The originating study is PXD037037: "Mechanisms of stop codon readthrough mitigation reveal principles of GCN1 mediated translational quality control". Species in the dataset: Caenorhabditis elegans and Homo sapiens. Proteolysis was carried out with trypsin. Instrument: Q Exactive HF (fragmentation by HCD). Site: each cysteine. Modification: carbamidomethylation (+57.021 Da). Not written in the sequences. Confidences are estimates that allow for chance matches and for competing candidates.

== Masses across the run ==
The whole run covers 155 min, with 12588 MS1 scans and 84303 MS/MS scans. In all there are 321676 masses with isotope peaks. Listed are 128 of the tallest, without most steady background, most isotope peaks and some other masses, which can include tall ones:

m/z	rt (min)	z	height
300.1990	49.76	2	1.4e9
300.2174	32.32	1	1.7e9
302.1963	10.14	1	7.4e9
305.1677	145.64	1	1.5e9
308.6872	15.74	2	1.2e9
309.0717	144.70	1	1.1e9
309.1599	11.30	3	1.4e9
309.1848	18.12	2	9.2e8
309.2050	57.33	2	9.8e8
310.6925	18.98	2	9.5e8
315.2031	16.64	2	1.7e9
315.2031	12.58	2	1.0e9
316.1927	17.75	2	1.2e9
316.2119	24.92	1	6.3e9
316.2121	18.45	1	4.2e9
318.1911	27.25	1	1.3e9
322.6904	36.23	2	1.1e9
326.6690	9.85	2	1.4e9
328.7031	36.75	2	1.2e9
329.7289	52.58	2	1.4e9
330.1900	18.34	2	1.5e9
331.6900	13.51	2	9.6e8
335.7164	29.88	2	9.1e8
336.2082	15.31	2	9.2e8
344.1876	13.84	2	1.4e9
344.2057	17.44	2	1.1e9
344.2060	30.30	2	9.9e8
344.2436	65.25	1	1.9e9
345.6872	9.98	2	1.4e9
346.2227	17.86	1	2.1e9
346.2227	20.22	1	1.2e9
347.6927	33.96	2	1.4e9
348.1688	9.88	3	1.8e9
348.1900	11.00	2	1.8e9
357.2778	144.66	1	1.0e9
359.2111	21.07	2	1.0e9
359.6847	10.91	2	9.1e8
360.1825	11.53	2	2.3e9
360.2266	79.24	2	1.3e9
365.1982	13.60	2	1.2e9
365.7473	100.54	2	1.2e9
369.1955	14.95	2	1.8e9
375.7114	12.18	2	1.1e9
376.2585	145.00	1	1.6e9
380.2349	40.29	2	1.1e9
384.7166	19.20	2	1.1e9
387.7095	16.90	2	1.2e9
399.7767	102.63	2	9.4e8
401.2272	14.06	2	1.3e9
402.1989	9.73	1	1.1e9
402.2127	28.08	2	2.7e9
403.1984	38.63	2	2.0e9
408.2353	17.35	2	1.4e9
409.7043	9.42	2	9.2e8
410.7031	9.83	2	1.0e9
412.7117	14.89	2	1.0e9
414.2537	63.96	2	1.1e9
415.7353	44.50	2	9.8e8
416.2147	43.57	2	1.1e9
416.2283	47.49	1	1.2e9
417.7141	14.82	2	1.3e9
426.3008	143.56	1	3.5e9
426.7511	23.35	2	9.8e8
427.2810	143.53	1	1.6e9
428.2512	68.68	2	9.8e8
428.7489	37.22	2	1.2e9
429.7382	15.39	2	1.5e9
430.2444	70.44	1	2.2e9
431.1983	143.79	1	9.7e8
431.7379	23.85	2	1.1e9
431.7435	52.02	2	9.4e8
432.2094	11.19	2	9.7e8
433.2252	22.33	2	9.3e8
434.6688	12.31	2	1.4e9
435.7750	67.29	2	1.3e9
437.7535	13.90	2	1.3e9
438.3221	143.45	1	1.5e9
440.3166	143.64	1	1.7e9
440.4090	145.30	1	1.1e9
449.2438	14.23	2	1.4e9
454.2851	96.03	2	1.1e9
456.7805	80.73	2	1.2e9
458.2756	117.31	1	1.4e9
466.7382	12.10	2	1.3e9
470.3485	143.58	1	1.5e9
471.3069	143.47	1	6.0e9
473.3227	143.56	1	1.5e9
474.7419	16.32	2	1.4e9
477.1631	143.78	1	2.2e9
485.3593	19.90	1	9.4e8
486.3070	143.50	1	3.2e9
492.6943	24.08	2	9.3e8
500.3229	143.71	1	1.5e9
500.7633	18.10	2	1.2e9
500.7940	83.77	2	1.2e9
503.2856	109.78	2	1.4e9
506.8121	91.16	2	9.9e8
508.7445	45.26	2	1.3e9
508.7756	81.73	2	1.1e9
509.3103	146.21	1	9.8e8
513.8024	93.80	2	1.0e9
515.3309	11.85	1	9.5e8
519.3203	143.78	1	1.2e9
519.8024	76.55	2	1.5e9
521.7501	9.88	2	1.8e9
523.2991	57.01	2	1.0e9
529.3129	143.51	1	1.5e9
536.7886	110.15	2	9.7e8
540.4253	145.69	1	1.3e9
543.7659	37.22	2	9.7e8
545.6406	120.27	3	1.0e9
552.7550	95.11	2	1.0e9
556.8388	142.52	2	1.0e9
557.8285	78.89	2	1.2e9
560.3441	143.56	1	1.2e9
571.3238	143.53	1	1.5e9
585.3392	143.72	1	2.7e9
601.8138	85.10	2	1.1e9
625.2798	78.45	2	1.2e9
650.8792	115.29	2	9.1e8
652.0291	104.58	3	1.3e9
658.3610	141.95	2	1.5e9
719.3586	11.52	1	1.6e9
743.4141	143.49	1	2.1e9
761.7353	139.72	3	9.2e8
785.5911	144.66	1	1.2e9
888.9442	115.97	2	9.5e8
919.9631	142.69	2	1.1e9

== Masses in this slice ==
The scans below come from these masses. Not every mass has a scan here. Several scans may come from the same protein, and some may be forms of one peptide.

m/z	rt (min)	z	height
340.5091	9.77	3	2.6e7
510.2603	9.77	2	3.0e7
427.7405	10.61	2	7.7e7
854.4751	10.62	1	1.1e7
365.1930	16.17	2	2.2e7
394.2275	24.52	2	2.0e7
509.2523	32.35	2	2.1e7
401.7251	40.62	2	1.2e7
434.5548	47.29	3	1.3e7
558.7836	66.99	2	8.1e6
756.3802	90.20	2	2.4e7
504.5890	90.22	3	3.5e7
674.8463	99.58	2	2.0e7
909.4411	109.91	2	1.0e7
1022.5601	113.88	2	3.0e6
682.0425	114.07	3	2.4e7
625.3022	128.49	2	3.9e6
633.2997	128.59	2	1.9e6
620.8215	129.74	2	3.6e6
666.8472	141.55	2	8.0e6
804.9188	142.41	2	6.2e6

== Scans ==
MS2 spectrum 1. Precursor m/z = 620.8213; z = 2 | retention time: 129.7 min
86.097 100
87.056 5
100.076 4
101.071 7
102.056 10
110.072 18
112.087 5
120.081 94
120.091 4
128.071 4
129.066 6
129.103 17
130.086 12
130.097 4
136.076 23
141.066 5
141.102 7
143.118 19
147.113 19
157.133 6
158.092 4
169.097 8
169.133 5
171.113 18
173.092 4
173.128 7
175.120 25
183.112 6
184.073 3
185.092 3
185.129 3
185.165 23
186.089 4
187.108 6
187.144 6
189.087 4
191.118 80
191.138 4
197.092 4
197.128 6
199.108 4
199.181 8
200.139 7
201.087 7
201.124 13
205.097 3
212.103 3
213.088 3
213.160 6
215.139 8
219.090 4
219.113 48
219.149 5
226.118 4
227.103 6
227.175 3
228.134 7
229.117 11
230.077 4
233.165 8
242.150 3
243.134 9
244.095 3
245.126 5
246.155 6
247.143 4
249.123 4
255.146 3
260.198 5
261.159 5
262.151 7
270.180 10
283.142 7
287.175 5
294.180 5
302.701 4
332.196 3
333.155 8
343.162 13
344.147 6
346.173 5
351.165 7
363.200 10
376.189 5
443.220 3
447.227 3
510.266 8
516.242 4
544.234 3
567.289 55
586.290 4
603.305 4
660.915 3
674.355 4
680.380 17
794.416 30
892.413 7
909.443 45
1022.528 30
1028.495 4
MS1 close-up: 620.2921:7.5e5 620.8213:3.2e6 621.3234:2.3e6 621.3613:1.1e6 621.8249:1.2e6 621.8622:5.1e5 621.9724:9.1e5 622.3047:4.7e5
Top candidate: AFLDNLGFTSR 99%
What each peak is: {"y1 +R": 175.120, "y2 +S": 262.151, "y3 +T": 363.200, "y4 +F": 510.266, "y5 +G": 567.289, "y6 +L": 680.380, "y7 +N": 794.416, "y8 +D": 909.443, "y9 +L": 1022.528, "b2 +AF": 219.113, "b3 +L": 332.196, "b4 +D": 447.227, "b6 +NL": 674.355, "y1-NH3": 158.092, "y2-NH3": 245.126, "y3-NH3": 346.173, "y8-NH3": 892.413, "b5-NH3": 544.234, "a2": 191.118, "int. LG-CO": 143.118, "int. LG": 171.113, "int. TS": 189.087, "int. NL-CO": 200.139, "int. LD-CO": 201.124, "int. GF": 205.097, "int. NL": 228.134, "int. LD": 229.117, "int. DN": 230.077, "int. FL-CO": 233.165, "int. FT": 249.123, "int. FL": 261.159, "int. LDN": 343.162, "int. FLD": 376.189, "imm(L/I)": 86.097, "imm(N)": 87.056, "imm(R-NH3)": 112.087, "imm(F)": 120.081}

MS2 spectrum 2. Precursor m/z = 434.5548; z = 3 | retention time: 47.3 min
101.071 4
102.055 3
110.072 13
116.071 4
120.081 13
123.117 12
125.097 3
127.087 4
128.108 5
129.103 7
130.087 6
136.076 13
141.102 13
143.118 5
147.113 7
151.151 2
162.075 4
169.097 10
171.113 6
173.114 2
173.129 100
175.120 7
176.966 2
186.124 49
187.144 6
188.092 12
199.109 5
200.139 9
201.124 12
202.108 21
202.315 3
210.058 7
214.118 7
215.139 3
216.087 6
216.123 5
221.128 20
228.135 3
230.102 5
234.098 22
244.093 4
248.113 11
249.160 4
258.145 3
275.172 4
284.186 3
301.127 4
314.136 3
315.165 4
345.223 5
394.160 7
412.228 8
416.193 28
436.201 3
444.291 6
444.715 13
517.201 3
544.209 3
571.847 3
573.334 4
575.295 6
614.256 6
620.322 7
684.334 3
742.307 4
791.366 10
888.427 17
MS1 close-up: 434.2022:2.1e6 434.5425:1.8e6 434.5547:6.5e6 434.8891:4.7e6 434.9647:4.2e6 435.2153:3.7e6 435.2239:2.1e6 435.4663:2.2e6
Top candidate: SINVPTDYHQK 99%
What each peak is: {"y1 +K": 147.113, "y2 +Q": 275.172, "y3 +H": 412.228, "y4 +Y": 575.295, "y6 +TD": 791.366, "y7 +P": 888.427, "y7(2+)": 444.715, "b2 +SI": 201.124, "b3 +N": 315.165, "y1-H2O": 129.103, "y1-NH3": 130.087, "y2-NH3": 258.145, "y7-NH3(2+)": 436.201, "a2": 173.129, "int. PTD": 314.136, "int. TDYH": 517.201, "int. PTDYH": 614.256, "imm(Q)": 101.071, "imm(H)": 110.072, "imm(Y)": 136.076}

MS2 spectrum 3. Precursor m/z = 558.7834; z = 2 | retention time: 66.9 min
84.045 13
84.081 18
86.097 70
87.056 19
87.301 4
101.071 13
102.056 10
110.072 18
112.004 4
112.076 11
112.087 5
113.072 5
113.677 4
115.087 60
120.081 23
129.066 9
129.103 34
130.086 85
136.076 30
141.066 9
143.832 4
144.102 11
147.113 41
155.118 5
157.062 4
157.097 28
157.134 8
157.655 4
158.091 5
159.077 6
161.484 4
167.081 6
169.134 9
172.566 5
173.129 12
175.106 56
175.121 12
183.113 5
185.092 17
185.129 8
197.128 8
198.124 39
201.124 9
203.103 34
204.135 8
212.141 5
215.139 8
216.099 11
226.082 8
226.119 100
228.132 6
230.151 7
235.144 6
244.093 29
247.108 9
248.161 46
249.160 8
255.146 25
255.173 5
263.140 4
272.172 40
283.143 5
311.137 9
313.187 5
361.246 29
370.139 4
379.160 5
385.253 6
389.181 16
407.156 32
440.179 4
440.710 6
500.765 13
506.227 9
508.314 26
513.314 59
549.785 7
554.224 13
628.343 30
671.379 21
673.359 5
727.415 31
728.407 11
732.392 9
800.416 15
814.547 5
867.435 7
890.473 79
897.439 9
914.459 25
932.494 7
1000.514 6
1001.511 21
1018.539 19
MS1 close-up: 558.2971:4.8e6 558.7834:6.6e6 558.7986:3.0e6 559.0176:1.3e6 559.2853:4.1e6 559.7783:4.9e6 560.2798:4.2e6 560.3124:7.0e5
Top candidate: TTNEYFLTK 99%
What each peak is: {"y1 +K": 147.113, "y2 +T": 248.161, "y3 +L": 361.246, "y4 +F": 508.314, "y5 +Y": 671.379, "y6 +E": 800.416, "y7 +N": 914.459, "b2 +TT": 203.103, "y1-H2O": 129.103, "y1-NH3": 130.086, "y2-H2O": 230.151, "y7-NH3": 897.439, "b2-H2O": 185.092, "a2": 175.106, "prec-H2O(2+)": 549.785, "int. NEY": 407.156, "int. EYF": 440.179, "int. NEYF": 554.224, "imm(E-H2O)": 84.045, "imm(K-NH3)": 84.081, "imm(L/I)": 86.097, "imm(N)": 87.056, "imm(E)": 102.056, "imm(F)": 120.081, "imm(Y)": 136.076}

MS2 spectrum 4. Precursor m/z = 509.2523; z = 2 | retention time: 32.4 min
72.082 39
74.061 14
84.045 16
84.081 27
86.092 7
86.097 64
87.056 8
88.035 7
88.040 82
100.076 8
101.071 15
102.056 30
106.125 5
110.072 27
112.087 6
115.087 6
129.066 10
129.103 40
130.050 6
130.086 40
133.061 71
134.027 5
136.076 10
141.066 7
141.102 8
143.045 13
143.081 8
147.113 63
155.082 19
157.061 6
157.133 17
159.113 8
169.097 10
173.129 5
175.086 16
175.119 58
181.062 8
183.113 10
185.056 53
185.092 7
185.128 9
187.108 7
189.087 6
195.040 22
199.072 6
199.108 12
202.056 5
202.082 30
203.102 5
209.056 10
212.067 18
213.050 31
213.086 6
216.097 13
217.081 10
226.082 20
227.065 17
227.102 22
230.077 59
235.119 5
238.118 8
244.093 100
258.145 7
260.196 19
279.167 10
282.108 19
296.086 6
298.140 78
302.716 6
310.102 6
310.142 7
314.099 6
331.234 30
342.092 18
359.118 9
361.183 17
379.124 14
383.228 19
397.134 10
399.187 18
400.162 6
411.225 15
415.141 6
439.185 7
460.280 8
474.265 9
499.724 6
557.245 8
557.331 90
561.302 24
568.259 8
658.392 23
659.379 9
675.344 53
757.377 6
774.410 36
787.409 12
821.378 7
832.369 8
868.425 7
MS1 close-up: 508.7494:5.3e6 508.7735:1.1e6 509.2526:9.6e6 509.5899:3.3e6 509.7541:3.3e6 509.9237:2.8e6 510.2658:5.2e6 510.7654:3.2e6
Top candidate: DQVNSIADR 95%
What each peak is: {"y1 +R": 175.119, "y3 +AD": 361.183, "y4 +I": 474.265, "y5 +S": 561.302, "y6 +N": 675.344, "y7 +V": 774.410, "b2 +DQ": 244.093, "y7-NH3": 757.377, "b2-H2O": 226.082, "b2-NH3": 227.065, "a1": 88.040, "a2": 216.097, "imm(V)": 72.082, "imm(Q-NH3)": 84.045, "imm(L/I)": 86.097, "imm(N)": 87.056, "imm(Q)": 101.071, "imm(R-NH3)": 112.087}

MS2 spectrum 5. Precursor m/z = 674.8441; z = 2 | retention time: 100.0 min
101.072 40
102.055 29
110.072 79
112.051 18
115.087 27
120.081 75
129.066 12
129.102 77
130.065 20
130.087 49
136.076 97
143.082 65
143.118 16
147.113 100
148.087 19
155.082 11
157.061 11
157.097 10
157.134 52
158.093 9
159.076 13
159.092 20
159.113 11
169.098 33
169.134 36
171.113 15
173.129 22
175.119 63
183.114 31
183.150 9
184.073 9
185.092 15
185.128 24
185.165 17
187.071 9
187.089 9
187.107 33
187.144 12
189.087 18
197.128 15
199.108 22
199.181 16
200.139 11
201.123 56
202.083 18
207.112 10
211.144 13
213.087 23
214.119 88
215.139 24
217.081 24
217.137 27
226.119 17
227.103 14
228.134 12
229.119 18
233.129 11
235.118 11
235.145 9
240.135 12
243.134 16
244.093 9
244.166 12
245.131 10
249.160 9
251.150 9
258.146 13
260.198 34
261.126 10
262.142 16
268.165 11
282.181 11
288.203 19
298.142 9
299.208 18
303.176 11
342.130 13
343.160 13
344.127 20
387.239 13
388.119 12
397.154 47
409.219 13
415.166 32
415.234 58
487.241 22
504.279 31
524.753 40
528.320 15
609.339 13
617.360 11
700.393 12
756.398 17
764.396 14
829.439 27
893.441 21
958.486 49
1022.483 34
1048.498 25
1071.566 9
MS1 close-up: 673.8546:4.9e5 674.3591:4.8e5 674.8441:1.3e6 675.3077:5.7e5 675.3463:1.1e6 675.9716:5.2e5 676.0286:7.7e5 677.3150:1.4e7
Top candidate: AAAIEEM[+15.9949]ISELR 99%
What each peak is: {"y1 +R": 175.119, "y2 +L": 288.203, "y4 +SE": 504.279, "y5 +I": 617.360, "y6 +M[+15.9949]": 764.396, "y7 +E": 893.441, "y8 +E": 1022.483, "b2 +AA": 143.082, "b3 +A": 214.119, "y1-NH3": 158.093, "y7-CH4SO": 829.439, "y8-CH4SO": 958.486, "y9-CH4SO": 1071.566, "a2": 115.087, "imm(E)": 102.055}

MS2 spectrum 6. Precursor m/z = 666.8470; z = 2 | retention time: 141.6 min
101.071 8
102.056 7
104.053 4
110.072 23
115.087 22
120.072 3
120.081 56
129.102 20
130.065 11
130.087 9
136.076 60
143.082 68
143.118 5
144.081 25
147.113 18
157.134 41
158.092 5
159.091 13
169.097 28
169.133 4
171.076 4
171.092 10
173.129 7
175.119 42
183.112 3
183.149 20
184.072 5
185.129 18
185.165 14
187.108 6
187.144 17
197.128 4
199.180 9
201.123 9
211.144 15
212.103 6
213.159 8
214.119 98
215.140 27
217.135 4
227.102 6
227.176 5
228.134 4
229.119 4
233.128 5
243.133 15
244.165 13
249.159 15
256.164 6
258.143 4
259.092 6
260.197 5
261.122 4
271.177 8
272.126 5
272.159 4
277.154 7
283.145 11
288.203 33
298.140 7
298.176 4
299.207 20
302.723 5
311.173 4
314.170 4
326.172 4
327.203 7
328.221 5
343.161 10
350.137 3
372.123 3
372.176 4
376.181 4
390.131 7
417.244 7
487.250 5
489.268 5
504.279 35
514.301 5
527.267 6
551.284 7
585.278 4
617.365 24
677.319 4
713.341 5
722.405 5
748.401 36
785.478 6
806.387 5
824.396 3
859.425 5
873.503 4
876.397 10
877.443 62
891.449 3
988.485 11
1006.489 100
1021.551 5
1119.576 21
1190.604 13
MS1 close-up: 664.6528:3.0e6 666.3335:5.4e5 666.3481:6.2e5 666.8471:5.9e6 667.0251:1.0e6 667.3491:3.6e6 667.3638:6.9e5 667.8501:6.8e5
Against scan 5, this peptide measures about 15.99 Da lighter. Recurring here: scan 5's b2, b3, y1, y2, y4 and y5. Shifted by that mass: scan 5's y6 to 748.401, y7 to 877.443, y8 to 1006.489.
Top candidate: AAAIEEMISELR 99%
What each peak is: {"y1 +R": 175.119, "y2 +L": 288.203, "y3 +E": 417.244, "y4 +S": 504.279, "y5 +I": 617.365, "y6 +M": 748.401, "y7 +E": 877.443, "y8 +E": 1006.489, "y9 +I": 1119.576, "y10 +A": 1190.604, "b2 +AA": 143.082, "b3 +A": 214.119, "b4 +I": 327.203, "y1-NH3": 158.092, "y2-NH3": 271.177, "y4-NH3": 487.250, "y7-H2O": 859.425, "y8-H2O": 988.485, "y9-H2O(2+)": 551.284, "a2": 115.087, "a4": 299.207, "int. AI-CO": 157.134, "int. IS-CO": 173.129, "int. IS-H2O": 183.112, "int. AI": 185.129, "int. IS": 201.123, "int. IE-CO": 215.140, "int. IE": 243.133, "int. AAI": 256.164, "int. EE": 259.092, "int. AIE": 314.170, "int. EEM-H2O": 372.123, "int. IEE": 372.176, "int. EEM": 390.131, "imm(E)": 102.056, "imm(M)": 104.053}

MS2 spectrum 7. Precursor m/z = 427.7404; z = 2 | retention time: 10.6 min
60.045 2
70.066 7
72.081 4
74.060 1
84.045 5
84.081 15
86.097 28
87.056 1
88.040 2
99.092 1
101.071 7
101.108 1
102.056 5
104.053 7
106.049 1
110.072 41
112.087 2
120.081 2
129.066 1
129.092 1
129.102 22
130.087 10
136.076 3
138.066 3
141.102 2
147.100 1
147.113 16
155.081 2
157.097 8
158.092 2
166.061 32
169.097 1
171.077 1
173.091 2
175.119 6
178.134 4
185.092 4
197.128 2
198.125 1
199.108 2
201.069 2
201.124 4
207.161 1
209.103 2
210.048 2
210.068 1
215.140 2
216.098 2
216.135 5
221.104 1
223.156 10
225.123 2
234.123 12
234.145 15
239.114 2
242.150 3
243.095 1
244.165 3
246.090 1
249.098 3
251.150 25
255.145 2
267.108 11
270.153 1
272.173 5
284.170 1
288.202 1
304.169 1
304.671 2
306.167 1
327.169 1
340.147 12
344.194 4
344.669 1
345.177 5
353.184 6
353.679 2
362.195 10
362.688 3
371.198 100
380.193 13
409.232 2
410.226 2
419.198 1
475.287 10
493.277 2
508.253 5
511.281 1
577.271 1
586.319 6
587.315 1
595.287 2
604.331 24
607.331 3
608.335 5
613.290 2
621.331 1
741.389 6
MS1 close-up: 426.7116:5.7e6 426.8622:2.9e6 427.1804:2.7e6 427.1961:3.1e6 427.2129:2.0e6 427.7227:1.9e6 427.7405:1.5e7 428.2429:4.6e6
Top candidate: IHELQSK 99%
What each peak is: {"y1 +K": 147.113, "y2 +S": 234.145, "y4 +LQ": 475.287, "y5 +E": 604.331, "y6 +H": 741.389, "y6(2+)": 371.198, "b2 +IH": 251.150, "b3 +E": 380.193, "b4 +L": 493.277, "b5 +Q": 621.331, "y1-H2O": 129.102, "y1-NH3": 130.087, "y2-H2O": 216.135, "y3-H2O": 344.194, "y3-NH3": 345.177, "y5-H2O": 586.319, "y6-H2O(2+)": 362.195, "y6-NH3(2+)": 362.688, "a2": 223.156, "int. QS": 216.098, "int. HE-CO": 239.114, "int. LQ": 242.150, "int. HE-H2O": 249.098, "int. HE": 267.108, "int. HELQ": 508.253, "imm(S)": 60.045, "imm(E-H2O)": 84.045, "imm(K-NH3)": 84.081, "imm(L/I)": 86.097, "imm(Q)": 101.071, "imm(K)": 101.108, "imm(E)": 102.056, "imm(H)": 110.072}

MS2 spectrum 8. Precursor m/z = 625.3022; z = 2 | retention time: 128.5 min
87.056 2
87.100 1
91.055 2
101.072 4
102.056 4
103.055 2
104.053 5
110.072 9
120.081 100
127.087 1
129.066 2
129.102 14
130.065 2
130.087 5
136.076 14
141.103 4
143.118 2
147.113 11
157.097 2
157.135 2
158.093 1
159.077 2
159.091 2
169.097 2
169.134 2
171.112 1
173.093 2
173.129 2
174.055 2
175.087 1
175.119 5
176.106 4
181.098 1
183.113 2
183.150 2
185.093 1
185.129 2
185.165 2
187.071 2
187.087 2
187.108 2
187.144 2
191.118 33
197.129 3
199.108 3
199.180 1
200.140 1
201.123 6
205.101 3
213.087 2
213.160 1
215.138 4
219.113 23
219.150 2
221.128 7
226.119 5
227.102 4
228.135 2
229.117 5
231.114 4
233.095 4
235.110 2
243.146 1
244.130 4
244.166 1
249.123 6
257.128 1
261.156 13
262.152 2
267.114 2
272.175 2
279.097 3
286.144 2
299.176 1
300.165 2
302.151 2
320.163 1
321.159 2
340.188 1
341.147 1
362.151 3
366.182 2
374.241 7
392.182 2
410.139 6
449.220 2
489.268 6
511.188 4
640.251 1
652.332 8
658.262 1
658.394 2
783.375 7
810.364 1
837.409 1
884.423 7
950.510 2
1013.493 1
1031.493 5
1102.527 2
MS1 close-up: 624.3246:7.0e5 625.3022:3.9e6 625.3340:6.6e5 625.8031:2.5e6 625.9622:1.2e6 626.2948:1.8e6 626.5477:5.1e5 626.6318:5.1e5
Top candidate: FAFTMYDLNK 99%
What each peak is: {"y1 +K": 147.113, "y2 +N": 261.156, "y3 +L": 374.241, "y4 +D": 489.268, "y5 +Y": 652.332, "y6 +M": 783.375, "y7 +T": 884.423, "y8 +F": 1031.493, "y9 +A": 1102.527, "b2 +FA": 219.113, "b3 +F": 366.182, "y1-H2O": 129.102, "y1-NH3": 130.087, "y2-H2O": 243.146, "y2-NH3": 244.130, "b4-H2O": 449.220, "a2": 191.118, "int. LN-CO": 200.140, "int. DL-CO": 201.123, "int. TM-CO": 205.101, "int. FT-CO": 221.128, "int. LN": 228.135, "int. DL": 229.117, "int. FT-H2O": 231.114, "int. TM": 233.095, "int. FT": 249.123, "int. YD": 279.097, "int. AFT-H2O": 302.151, "int. AFT": 320.163, "int. YDL": 392.182, "int. MYD": 410.139, "int. TMYD": 511.188, "imm(N)": 87.056, "imm(M)": 104.053, "imm(F)": 120.081, "imm(Y)": 136.076}

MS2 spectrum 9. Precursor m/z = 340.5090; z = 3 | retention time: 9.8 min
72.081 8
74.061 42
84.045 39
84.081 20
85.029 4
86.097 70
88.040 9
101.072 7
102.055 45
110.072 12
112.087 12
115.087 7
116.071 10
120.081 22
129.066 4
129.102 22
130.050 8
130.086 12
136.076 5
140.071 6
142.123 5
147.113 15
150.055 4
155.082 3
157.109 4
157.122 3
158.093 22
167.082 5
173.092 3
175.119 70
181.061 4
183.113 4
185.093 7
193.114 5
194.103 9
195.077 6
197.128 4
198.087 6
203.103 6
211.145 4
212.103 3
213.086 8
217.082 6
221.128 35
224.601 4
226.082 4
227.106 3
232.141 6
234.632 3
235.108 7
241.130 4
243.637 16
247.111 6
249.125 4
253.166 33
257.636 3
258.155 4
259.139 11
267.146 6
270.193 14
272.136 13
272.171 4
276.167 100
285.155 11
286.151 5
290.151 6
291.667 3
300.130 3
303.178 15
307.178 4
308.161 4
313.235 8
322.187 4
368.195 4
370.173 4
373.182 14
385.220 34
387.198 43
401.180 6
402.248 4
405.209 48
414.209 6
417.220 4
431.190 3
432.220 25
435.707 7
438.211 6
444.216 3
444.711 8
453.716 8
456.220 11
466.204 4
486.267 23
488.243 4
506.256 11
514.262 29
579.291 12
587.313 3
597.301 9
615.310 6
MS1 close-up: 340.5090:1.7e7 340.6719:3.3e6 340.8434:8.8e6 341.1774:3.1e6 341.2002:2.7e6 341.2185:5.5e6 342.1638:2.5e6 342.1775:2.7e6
Top candidate: LRDETETR 99%
What each peak is: {"y1 +R": 175.119, "y2 +T": 276.167, "y3 +E": 405.209, "y4 +T": 506.256, "y7(2+) +RDE": 453.716, "b2 +LR": 270.193, "b3 +D": 385.220, "b3(2+)": 193.114, "b4 +E": 514.262, "b4(2+)": 257.636, "b5 +T": 615.310, "b5(2+)": 308.161, "y1-H2O": 157.109, "y1-NH3": 158.093, "y2-H2O": 258.155, "y2-NH3": 259.139, "y3-H2O": 387.198, "y3-H2O(2+)": 194.103, "y4-H2O": 488.243, "y7-H2O(2+)": 444.711, "b2-NH3": 253.166, "b3-NH3": 368.195, "b5-H2O": 597.301, "a4": 486.267, "a5": 587.313, "int. RD": 272.136, "int. RDE": 401.180, "imm(T)": 74.061, "imm(E-H2O)": 84.045, "imm(L/I)": 86.097, "imm(D)": 88.040, "imm(E)": 102.055, "imm(R-NH3)": 112.087}

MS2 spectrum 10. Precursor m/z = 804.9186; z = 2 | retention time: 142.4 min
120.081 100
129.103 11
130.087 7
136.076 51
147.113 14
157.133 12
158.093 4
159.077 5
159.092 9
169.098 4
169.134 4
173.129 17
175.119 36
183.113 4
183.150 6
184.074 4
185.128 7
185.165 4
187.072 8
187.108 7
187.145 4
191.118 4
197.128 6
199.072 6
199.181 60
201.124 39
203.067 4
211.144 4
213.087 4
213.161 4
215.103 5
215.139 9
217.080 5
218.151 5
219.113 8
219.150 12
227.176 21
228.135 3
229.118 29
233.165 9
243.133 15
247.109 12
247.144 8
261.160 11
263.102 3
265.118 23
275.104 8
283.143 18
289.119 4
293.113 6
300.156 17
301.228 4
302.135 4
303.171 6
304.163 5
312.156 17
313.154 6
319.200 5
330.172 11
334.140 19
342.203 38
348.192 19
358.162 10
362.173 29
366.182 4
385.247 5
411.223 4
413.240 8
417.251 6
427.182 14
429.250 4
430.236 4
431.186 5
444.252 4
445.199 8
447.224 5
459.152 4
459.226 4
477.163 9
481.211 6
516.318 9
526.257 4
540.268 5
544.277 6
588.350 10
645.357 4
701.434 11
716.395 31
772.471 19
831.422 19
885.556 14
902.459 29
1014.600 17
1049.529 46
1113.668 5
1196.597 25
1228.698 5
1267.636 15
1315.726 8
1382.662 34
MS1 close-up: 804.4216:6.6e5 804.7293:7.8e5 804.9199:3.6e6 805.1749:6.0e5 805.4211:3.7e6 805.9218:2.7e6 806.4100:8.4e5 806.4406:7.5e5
Top candidate: IIDAFFADAEVLER 99%
What each peak is: {"y1 +R": 175.119, "y2 +E": 304.163, "y3 +L": 417.251, "y4 +V": 516.318, "y5 +E": 645.357, "y6 +A": 716.395, "y7 +D": 831.422, "y8 +A": 902.459, "y9 +F": 1049.529, "y10 +F": 1196.597, "y11 +A": 1267.636, "y12 +D": 1382.662, "b2 +II": 227.176, "b3 +D": 342.203, "b4 +A": 413.240, "y1-NH3": 158.093, "a2": 199.181, "a4": 385.247, "int. IDA": 300.156, "int. DAF": 334.140, "int. AFF": 366.182, "int. IDAF": 447.224, "int. DAFF": 481.211, "imm(F)": 120.081}

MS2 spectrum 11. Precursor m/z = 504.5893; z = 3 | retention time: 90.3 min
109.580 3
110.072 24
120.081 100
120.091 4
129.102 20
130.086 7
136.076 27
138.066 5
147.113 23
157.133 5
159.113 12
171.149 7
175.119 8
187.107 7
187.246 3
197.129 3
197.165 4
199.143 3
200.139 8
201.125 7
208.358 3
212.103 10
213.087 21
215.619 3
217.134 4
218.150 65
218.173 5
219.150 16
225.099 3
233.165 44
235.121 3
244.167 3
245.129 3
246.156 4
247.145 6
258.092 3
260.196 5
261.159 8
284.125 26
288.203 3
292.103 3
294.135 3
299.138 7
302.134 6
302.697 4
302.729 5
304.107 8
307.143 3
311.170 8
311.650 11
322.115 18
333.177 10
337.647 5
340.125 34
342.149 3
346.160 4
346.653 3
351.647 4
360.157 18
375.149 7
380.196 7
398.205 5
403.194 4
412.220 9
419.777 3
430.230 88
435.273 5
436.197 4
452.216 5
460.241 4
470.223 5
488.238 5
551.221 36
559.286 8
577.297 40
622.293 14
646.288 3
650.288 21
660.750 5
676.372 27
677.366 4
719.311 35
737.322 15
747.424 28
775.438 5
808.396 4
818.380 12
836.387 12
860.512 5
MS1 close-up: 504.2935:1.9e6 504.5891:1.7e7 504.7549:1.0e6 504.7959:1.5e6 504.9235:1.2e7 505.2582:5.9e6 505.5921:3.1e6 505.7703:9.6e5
Top candidate: DSHPNVSVVFPDAK 99%
What each peak is: {"y1 +K": 147.113, "y2 +A": 218.150, "y2(2+)": 109.580, "y3 +D": 333.177, "y4 +P": 430.230, "y4(2+)": 215.619, "y5 +F": 577.297, "y6 +V": 676.372, "y7 +V": 775.438, "b3 +DSH": 340.125, "b5 +PN": 551.221, "b6 +V": 650.288, "b7 +S": 737.322, "b8 +V": 836.387, "y1-H2O": 129.102, "y1-NH3": 130.086, "y2-H2O": 200.139, "y2-NH3": 201.125, "y4-H2O": 412.220, "y5-H2O": 559.286, "b3-H2O": 322.115, "b7-H2O": 719.311, "b7-H2O(2+)": 360.157, "b8-H2O": 818.380, "a6": 622.293, "a8": 808.396, "int. VS-CO": 159.113, "int. VV-CO": 171.149, "int. VS": 187.107, "int. VV": 199.143, "int. PN": 212.103, "int. PD": 213.087, "int. FP-CO": 217.134, "int. VF-CO": 219.150, "int. SH": 225.099, "int. HP": 235.121, "int. FP": 245.129, "int. VF": 247.145, "int. PDA": 284.125, "int. PNV": 311.170, "int. PNVS": 398.205, "int. SHPN": 436.197, "imm(H)": 110.072, "imm(F)": 120.081}

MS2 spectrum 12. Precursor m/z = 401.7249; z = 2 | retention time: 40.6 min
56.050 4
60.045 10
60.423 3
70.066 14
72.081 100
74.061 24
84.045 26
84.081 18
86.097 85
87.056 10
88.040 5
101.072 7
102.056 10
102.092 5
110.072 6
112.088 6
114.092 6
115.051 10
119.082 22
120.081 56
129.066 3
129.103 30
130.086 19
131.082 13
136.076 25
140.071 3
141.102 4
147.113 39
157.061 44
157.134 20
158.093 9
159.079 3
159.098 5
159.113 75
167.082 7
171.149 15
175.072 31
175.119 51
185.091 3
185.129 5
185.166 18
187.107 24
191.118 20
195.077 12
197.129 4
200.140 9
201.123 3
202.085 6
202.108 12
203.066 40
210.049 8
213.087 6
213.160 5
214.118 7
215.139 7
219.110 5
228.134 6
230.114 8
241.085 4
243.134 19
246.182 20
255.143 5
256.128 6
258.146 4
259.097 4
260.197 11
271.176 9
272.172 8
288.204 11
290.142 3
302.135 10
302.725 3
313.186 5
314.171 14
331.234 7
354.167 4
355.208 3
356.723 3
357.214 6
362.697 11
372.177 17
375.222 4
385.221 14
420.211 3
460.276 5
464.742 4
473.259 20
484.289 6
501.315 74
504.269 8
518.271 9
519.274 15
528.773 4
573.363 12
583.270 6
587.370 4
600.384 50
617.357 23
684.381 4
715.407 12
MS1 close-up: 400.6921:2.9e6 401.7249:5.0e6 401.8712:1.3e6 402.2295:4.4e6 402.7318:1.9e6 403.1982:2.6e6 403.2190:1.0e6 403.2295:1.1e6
Top candidate: SDVVNIR 75%
What each peak is: {"y1 +R": 175.119, "y2 +I": 288.204, "y4 +VN": 501.315, "y5 +V": 600.384, "y6 +D": 715.407, "b2 +SD": 203.066, "b3 +V": 302.135, "y1-NH3": 158.093, "y2-NH3": 271.176, "y3-NH3": 385.221, "y4-NH3": 484.289, "a1": 60.045, "a2": 175.072, "int. VVN": 313.186, "int. DVV": 314.171, "imm(V)": 72.081, "imm(L/I)": 86.097, "imm(N)": 87.056, "imm(D)": 88.040, "imm(R-NH3)": 112.088}

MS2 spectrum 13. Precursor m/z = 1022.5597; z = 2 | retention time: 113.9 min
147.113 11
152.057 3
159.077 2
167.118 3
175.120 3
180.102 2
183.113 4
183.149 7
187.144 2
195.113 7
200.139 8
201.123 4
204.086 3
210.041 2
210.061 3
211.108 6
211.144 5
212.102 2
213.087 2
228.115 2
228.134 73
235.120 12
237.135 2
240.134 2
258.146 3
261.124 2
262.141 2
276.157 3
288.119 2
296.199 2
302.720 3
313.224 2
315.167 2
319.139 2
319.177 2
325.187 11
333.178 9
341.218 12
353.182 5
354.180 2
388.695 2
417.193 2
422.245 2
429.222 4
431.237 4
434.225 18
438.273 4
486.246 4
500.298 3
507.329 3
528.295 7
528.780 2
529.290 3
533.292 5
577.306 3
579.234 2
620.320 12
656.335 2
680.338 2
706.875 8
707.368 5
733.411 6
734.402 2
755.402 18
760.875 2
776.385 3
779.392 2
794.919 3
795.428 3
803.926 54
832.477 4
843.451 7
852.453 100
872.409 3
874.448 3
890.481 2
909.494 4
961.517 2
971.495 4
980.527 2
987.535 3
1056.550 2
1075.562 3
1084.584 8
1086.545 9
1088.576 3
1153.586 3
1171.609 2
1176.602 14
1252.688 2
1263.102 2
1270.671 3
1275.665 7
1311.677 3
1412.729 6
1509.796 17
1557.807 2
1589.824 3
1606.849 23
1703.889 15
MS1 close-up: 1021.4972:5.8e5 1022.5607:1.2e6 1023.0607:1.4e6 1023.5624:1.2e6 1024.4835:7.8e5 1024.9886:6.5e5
Top candidate: INIPPPHVTNEVISVTGEK 99%
What each peak is: {"y1 +K": 147.113, "y2 +E": 276.157, "y3 +G": 333.178, "y4 +T": 434.225, "y5 +V": 533.292, "y6 +S": 620.320, "y7 +I": 733.411, "y8 +V": 832.477, "y9 +E": 961.517, "y10 +N": 1075.562, "y11 +T": 1176.602, "y12 +V": 1275.665, "y13 +H": 1412.729, "y13(2+)": 706.875, "y14 +P": 1509.796, "y14(2+)": 755.402, "y15 +P": 1606.849, "y15(2+)": 803.926, "y16 +P": 1703.889, "y16(2+)": 852.453, "b2 +IN": 228.134, "b3 +I": 341.218, "b4 +P": 438.273, "y2-H2O": 258.146, "y3-H2O": 315.167, "y4-NH3": 417.193, "y10-H2O(2+)": 529.290, "y15-NH3": 1589.824, "y15-H2O(2+)": 794.919, "y15-NH3(2+)": 795.428, "y16-H2O(2+)": 843.451, "b2-NH3": 211.108, "a2": 200.139, "a3": 313.224, "int. TG": 159.077, "int. PP-CO": 167.118, "int. VT-H2O": 183.113, "int. IP-CO": 183.149, "int. PP": 195.113, "int. VT": 201.123, "int. IP": 211.144, "int. PH": 235.120, "int. HV": 237.135, "int. TGE": 288.119, "int. NIP": 325.187, "int. PPPH": 429.222, "int. PPHV": 431.237, "int. PPPHV": 528.295}

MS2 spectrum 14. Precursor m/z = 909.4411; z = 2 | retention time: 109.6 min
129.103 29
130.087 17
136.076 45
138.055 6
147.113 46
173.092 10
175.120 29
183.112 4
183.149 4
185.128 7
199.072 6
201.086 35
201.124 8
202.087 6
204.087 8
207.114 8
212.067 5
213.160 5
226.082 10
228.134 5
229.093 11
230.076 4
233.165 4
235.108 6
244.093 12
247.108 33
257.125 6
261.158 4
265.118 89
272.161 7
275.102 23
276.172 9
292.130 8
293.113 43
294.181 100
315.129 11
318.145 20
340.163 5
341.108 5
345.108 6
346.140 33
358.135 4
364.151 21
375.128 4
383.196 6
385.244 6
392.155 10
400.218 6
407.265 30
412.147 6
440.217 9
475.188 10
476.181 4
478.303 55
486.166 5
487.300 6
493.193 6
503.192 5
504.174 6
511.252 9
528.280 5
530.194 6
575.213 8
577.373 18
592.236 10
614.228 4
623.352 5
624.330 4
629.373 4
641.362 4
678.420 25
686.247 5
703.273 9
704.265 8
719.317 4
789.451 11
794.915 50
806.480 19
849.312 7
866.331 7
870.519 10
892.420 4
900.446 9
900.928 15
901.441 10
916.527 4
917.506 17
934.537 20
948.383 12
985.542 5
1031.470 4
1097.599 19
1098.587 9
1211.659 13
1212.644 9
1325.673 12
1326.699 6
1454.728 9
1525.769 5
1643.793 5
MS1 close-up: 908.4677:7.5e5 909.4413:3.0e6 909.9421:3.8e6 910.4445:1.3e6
Top candidate: EYAENNYQQTVAIFK 99%
What each peak is: {"y1 +K": 147.113, "y2 +F": 294.181, "y3 +I": 407.265, "y4 +A": 478.303, "y5 +V": 577.373, "y6 +T": 678.420, "y7 +Q": 806.480, "y8 +Q": 934.537, "y9 +Y": 1097.599, "y12 +ENN": 1454.728, "y13 +A": 1525.769, "b2 +EY": 293.113, "b3 +A": 364.151, "b4 +E": 493.193, "y1-H2O": 129.103, "y1-NH3": 130.087, "y2-H2O": 276.172, "y7-NH3": 789.451, "y8-H2O": 916.527, "y8-NH3": 917.506, "b2-H2O": 275.102, "b3-H2O": 346.140, "b4-H2O": 475.188, "b6-H2O": 703.273, "b7-H2O": 866.331, "a2": 265.118, "prec-NH3(2+)": 900.928, "int. AE-CO": 173.092, "int. TV-H2O": 183.112, "int. AI": 185.128, "int. AE": 201.086, "int. TV": 201.124, "int. YA-CO": 207.114, "int. EN-H2O": 226.082, "int. NN": 229.093, "int. IF-CO": 233.165, "int. YA": 235.108, "int. EN": 244.093, "int. QQ": 257.125, "int. IF": 261.158, "int. TVA": 272.161, "int. YQ": 292.130, "int. AEN": 315.129, "int. ENN": 358.135, "int. TVAI": 385.244, "int. NNY": 392.155, "int. QTVA": 400.218, "imm(Y)": 136.076, "int. AE isotope": 202.087}

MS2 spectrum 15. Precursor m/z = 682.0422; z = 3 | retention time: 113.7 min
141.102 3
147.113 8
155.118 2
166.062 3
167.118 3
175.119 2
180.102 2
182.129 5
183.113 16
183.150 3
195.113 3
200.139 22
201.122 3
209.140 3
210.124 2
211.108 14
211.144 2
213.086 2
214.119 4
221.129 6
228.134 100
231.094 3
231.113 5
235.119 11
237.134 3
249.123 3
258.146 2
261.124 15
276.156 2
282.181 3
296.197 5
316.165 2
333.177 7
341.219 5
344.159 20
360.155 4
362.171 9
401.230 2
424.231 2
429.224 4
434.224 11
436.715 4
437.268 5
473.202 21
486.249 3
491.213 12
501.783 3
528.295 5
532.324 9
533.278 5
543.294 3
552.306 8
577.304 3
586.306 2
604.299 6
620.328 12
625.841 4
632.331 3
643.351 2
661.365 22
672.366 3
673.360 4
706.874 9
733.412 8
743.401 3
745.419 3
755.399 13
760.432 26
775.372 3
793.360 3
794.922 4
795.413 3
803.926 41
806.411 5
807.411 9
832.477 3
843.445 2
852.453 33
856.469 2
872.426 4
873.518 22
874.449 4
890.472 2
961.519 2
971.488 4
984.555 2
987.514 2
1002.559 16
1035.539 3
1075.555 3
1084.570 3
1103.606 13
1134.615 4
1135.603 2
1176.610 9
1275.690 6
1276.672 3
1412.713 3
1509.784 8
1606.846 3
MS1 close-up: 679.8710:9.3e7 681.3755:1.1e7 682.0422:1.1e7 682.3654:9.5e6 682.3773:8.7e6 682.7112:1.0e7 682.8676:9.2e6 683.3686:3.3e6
The same neutral mass as scan 13, at another charge and at about the same time. The peaks in common include scan 13's y11, y12, y13(2+), y14, y14(2+), y15, y15(2+) and y16(2+).
Top candidate: INIPPPHVTNEVISVTGEK 99%
What each peak is: {"y1 +K": 147.113, "y2 +E": 276.156, "y3 +G": 333.177, "y4 +T": 434.224, "y6 +SV": 620.328, "y7 +I": 733.412, "y8 +V": 832.477, "y9 +E": 961.519, "y10 +N": 1075.555, "y11 +T": 1176.610, "y12 +V": 1275.690, "y13(2+) +H": 706.874, "y14 +P": 1509.784, "y14(2+)": 755.399, "y15 +P": 1606.846, "y15(2+)": 803.926, "y16(2+) +P": 852.453, "b2 +IN": 228.134, "b3 +I": 341.219, "b16(2+)": 856.469, "y2-H2O": 258.146, "y15-H2O(2+)": 794.922, "y15-NH3(2+)": 795.413, "y16-H2O(2+)": 843.445, "b2-H2O": 210.124, "b2-NH3": 211.108, "a2": 200.139, "int. PP-CO": 167.118, "int. VT-H2O": 183.113, "int. IP-CO": 183.150, "int. PP": 195.113, "int. VT": 201.122, "int. HV-CO": 209.140, "int. IP": 211.144, "int. PH": 235.119, "int. HV": 237.134, "int. PPPH": 429.224, "int. PPPHV": 528.295}

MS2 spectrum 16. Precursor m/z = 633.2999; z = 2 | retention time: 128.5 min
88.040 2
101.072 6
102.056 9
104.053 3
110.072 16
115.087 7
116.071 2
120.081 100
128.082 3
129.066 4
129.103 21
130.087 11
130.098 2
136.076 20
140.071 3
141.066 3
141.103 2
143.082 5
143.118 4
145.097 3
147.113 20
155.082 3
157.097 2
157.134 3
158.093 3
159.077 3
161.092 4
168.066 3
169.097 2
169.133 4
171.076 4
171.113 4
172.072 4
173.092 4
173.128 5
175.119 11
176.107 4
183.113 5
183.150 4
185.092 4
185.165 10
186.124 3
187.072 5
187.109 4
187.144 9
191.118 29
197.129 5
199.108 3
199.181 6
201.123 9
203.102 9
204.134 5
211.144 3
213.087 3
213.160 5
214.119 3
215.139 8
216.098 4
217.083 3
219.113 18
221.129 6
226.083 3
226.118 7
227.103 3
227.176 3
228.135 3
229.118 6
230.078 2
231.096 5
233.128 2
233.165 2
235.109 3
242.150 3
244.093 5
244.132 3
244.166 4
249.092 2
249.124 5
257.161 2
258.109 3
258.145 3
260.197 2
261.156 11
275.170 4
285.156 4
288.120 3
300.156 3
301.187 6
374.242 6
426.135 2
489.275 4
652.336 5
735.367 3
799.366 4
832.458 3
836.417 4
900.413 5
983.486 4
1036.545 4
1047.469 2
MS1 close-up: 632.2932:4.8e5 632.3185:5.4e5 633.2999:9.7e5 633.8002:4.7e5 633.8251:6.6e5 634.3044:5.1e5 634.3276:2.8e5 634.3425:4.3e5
Relative to scan 8, this peptide measures about 16.00 Da heavier. Recurring here: that scan's b2, y1, y2, y3 and y5. Shifted by that mass: that scan's y6 to 799.366, y7 to 900.413.
Top candidate: FAFTM[+15.9949]YDLNK 99%
What each peak is: {"y1 +K": 147.113, "y2 +N": 261.156, "y3 +L": 374.242, "y5 +YD": 652.336, "y6 +M[+15.9949]": 799.366, "y7 +T": 900.413, "b2 +FA": 219.113, "y1-H2O": 129.103, "y1-NH3": 130.087, "y2-NH3": 244.132, "y6-CH4SO": 735.367, "y7-CH4SO": 836.417, "y8-CH4SO": 983.486, "a2": 191.118, "int. M[+15.9949]YD": 426.135, "imm(D)": 88.040, "imm(M)": 104.053, "imm(F)": 120.081, "imm(Y)": 136.076}
Another precursor seems to contribute: TEGFFDGLVGPK, 2+, precursor 633.82. Ions: b2 231.096, y2 244.166, b3 288.120, y3 301.187, y8 832.458, y10 1036.545

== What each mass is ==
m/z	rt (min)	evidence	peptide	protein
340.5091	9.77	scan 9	LRDETETR	vgln-1
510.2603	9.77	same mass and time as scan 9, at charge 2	LRDETETR	vgln-1
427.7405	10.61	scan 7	IHELQSK	vgln-1
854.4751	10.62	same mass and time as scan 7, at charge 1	IHELQSK	vgln-1
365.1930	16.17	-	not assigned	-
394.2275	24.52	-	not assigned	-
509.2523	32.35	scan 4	DQVNSIADR	pbo-1
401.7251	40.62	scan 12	SDVVNIR (uncertain)	vgln-1, if the peptide is right
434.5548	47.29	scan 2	SINVPTDYHQK	vgln-1
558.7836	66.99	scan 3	TTNEYFLTK	pbo-1
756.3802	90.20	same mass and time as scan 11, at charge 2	DSHPNVSVVFPDAK	vgln-1
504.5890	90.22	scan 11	DSHPNVSVVFPDAK	vgln-1
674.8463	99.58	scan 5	AAAIEEM[+15.9949]ISELR	vgln-1
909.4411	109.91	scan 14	EYAENNYQQTVAIFK	vgln-1
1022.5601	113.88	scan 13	INIPPPHVTNEVISVTGEK	vgln-1
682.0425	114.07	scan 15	INIPPPHVTNEVISVTGEK	vgln-1
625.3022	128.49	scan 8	FAFTMYDLNK	pbo-1
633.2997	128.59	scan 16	FAFTM[+15.9949]YDLNK	pbo-1
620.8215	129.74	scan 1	AFLDNLGFTSR	Thymidylate synthase (Q9Y052)
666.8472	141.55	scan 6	AAAIEEMISELR	vgln-1
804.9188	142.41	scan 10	IIDAFFADAEVLER	pbo-1

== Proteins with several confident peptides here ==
- Scans 2, 5, 6, 7, 9, 11, 13, 14 and 15: 7 peptides of K Homology domain-containing protein (vgln-1, Q17832). These scans cover residues 241-259, 518-531, 559-573, 590-597, 879-885, 1010-1020 and 1064-1075 of its 1220 residues. Scan 12 may belong here too.
- Scans 3, 4, 8, 10 and 16: 4 peptides of EF-hand domain-containing protein (pbo-1, Q9N2Y1). These scans cover residues 44-52, 70-83, 118-127 and 151-159 of its 196 residues.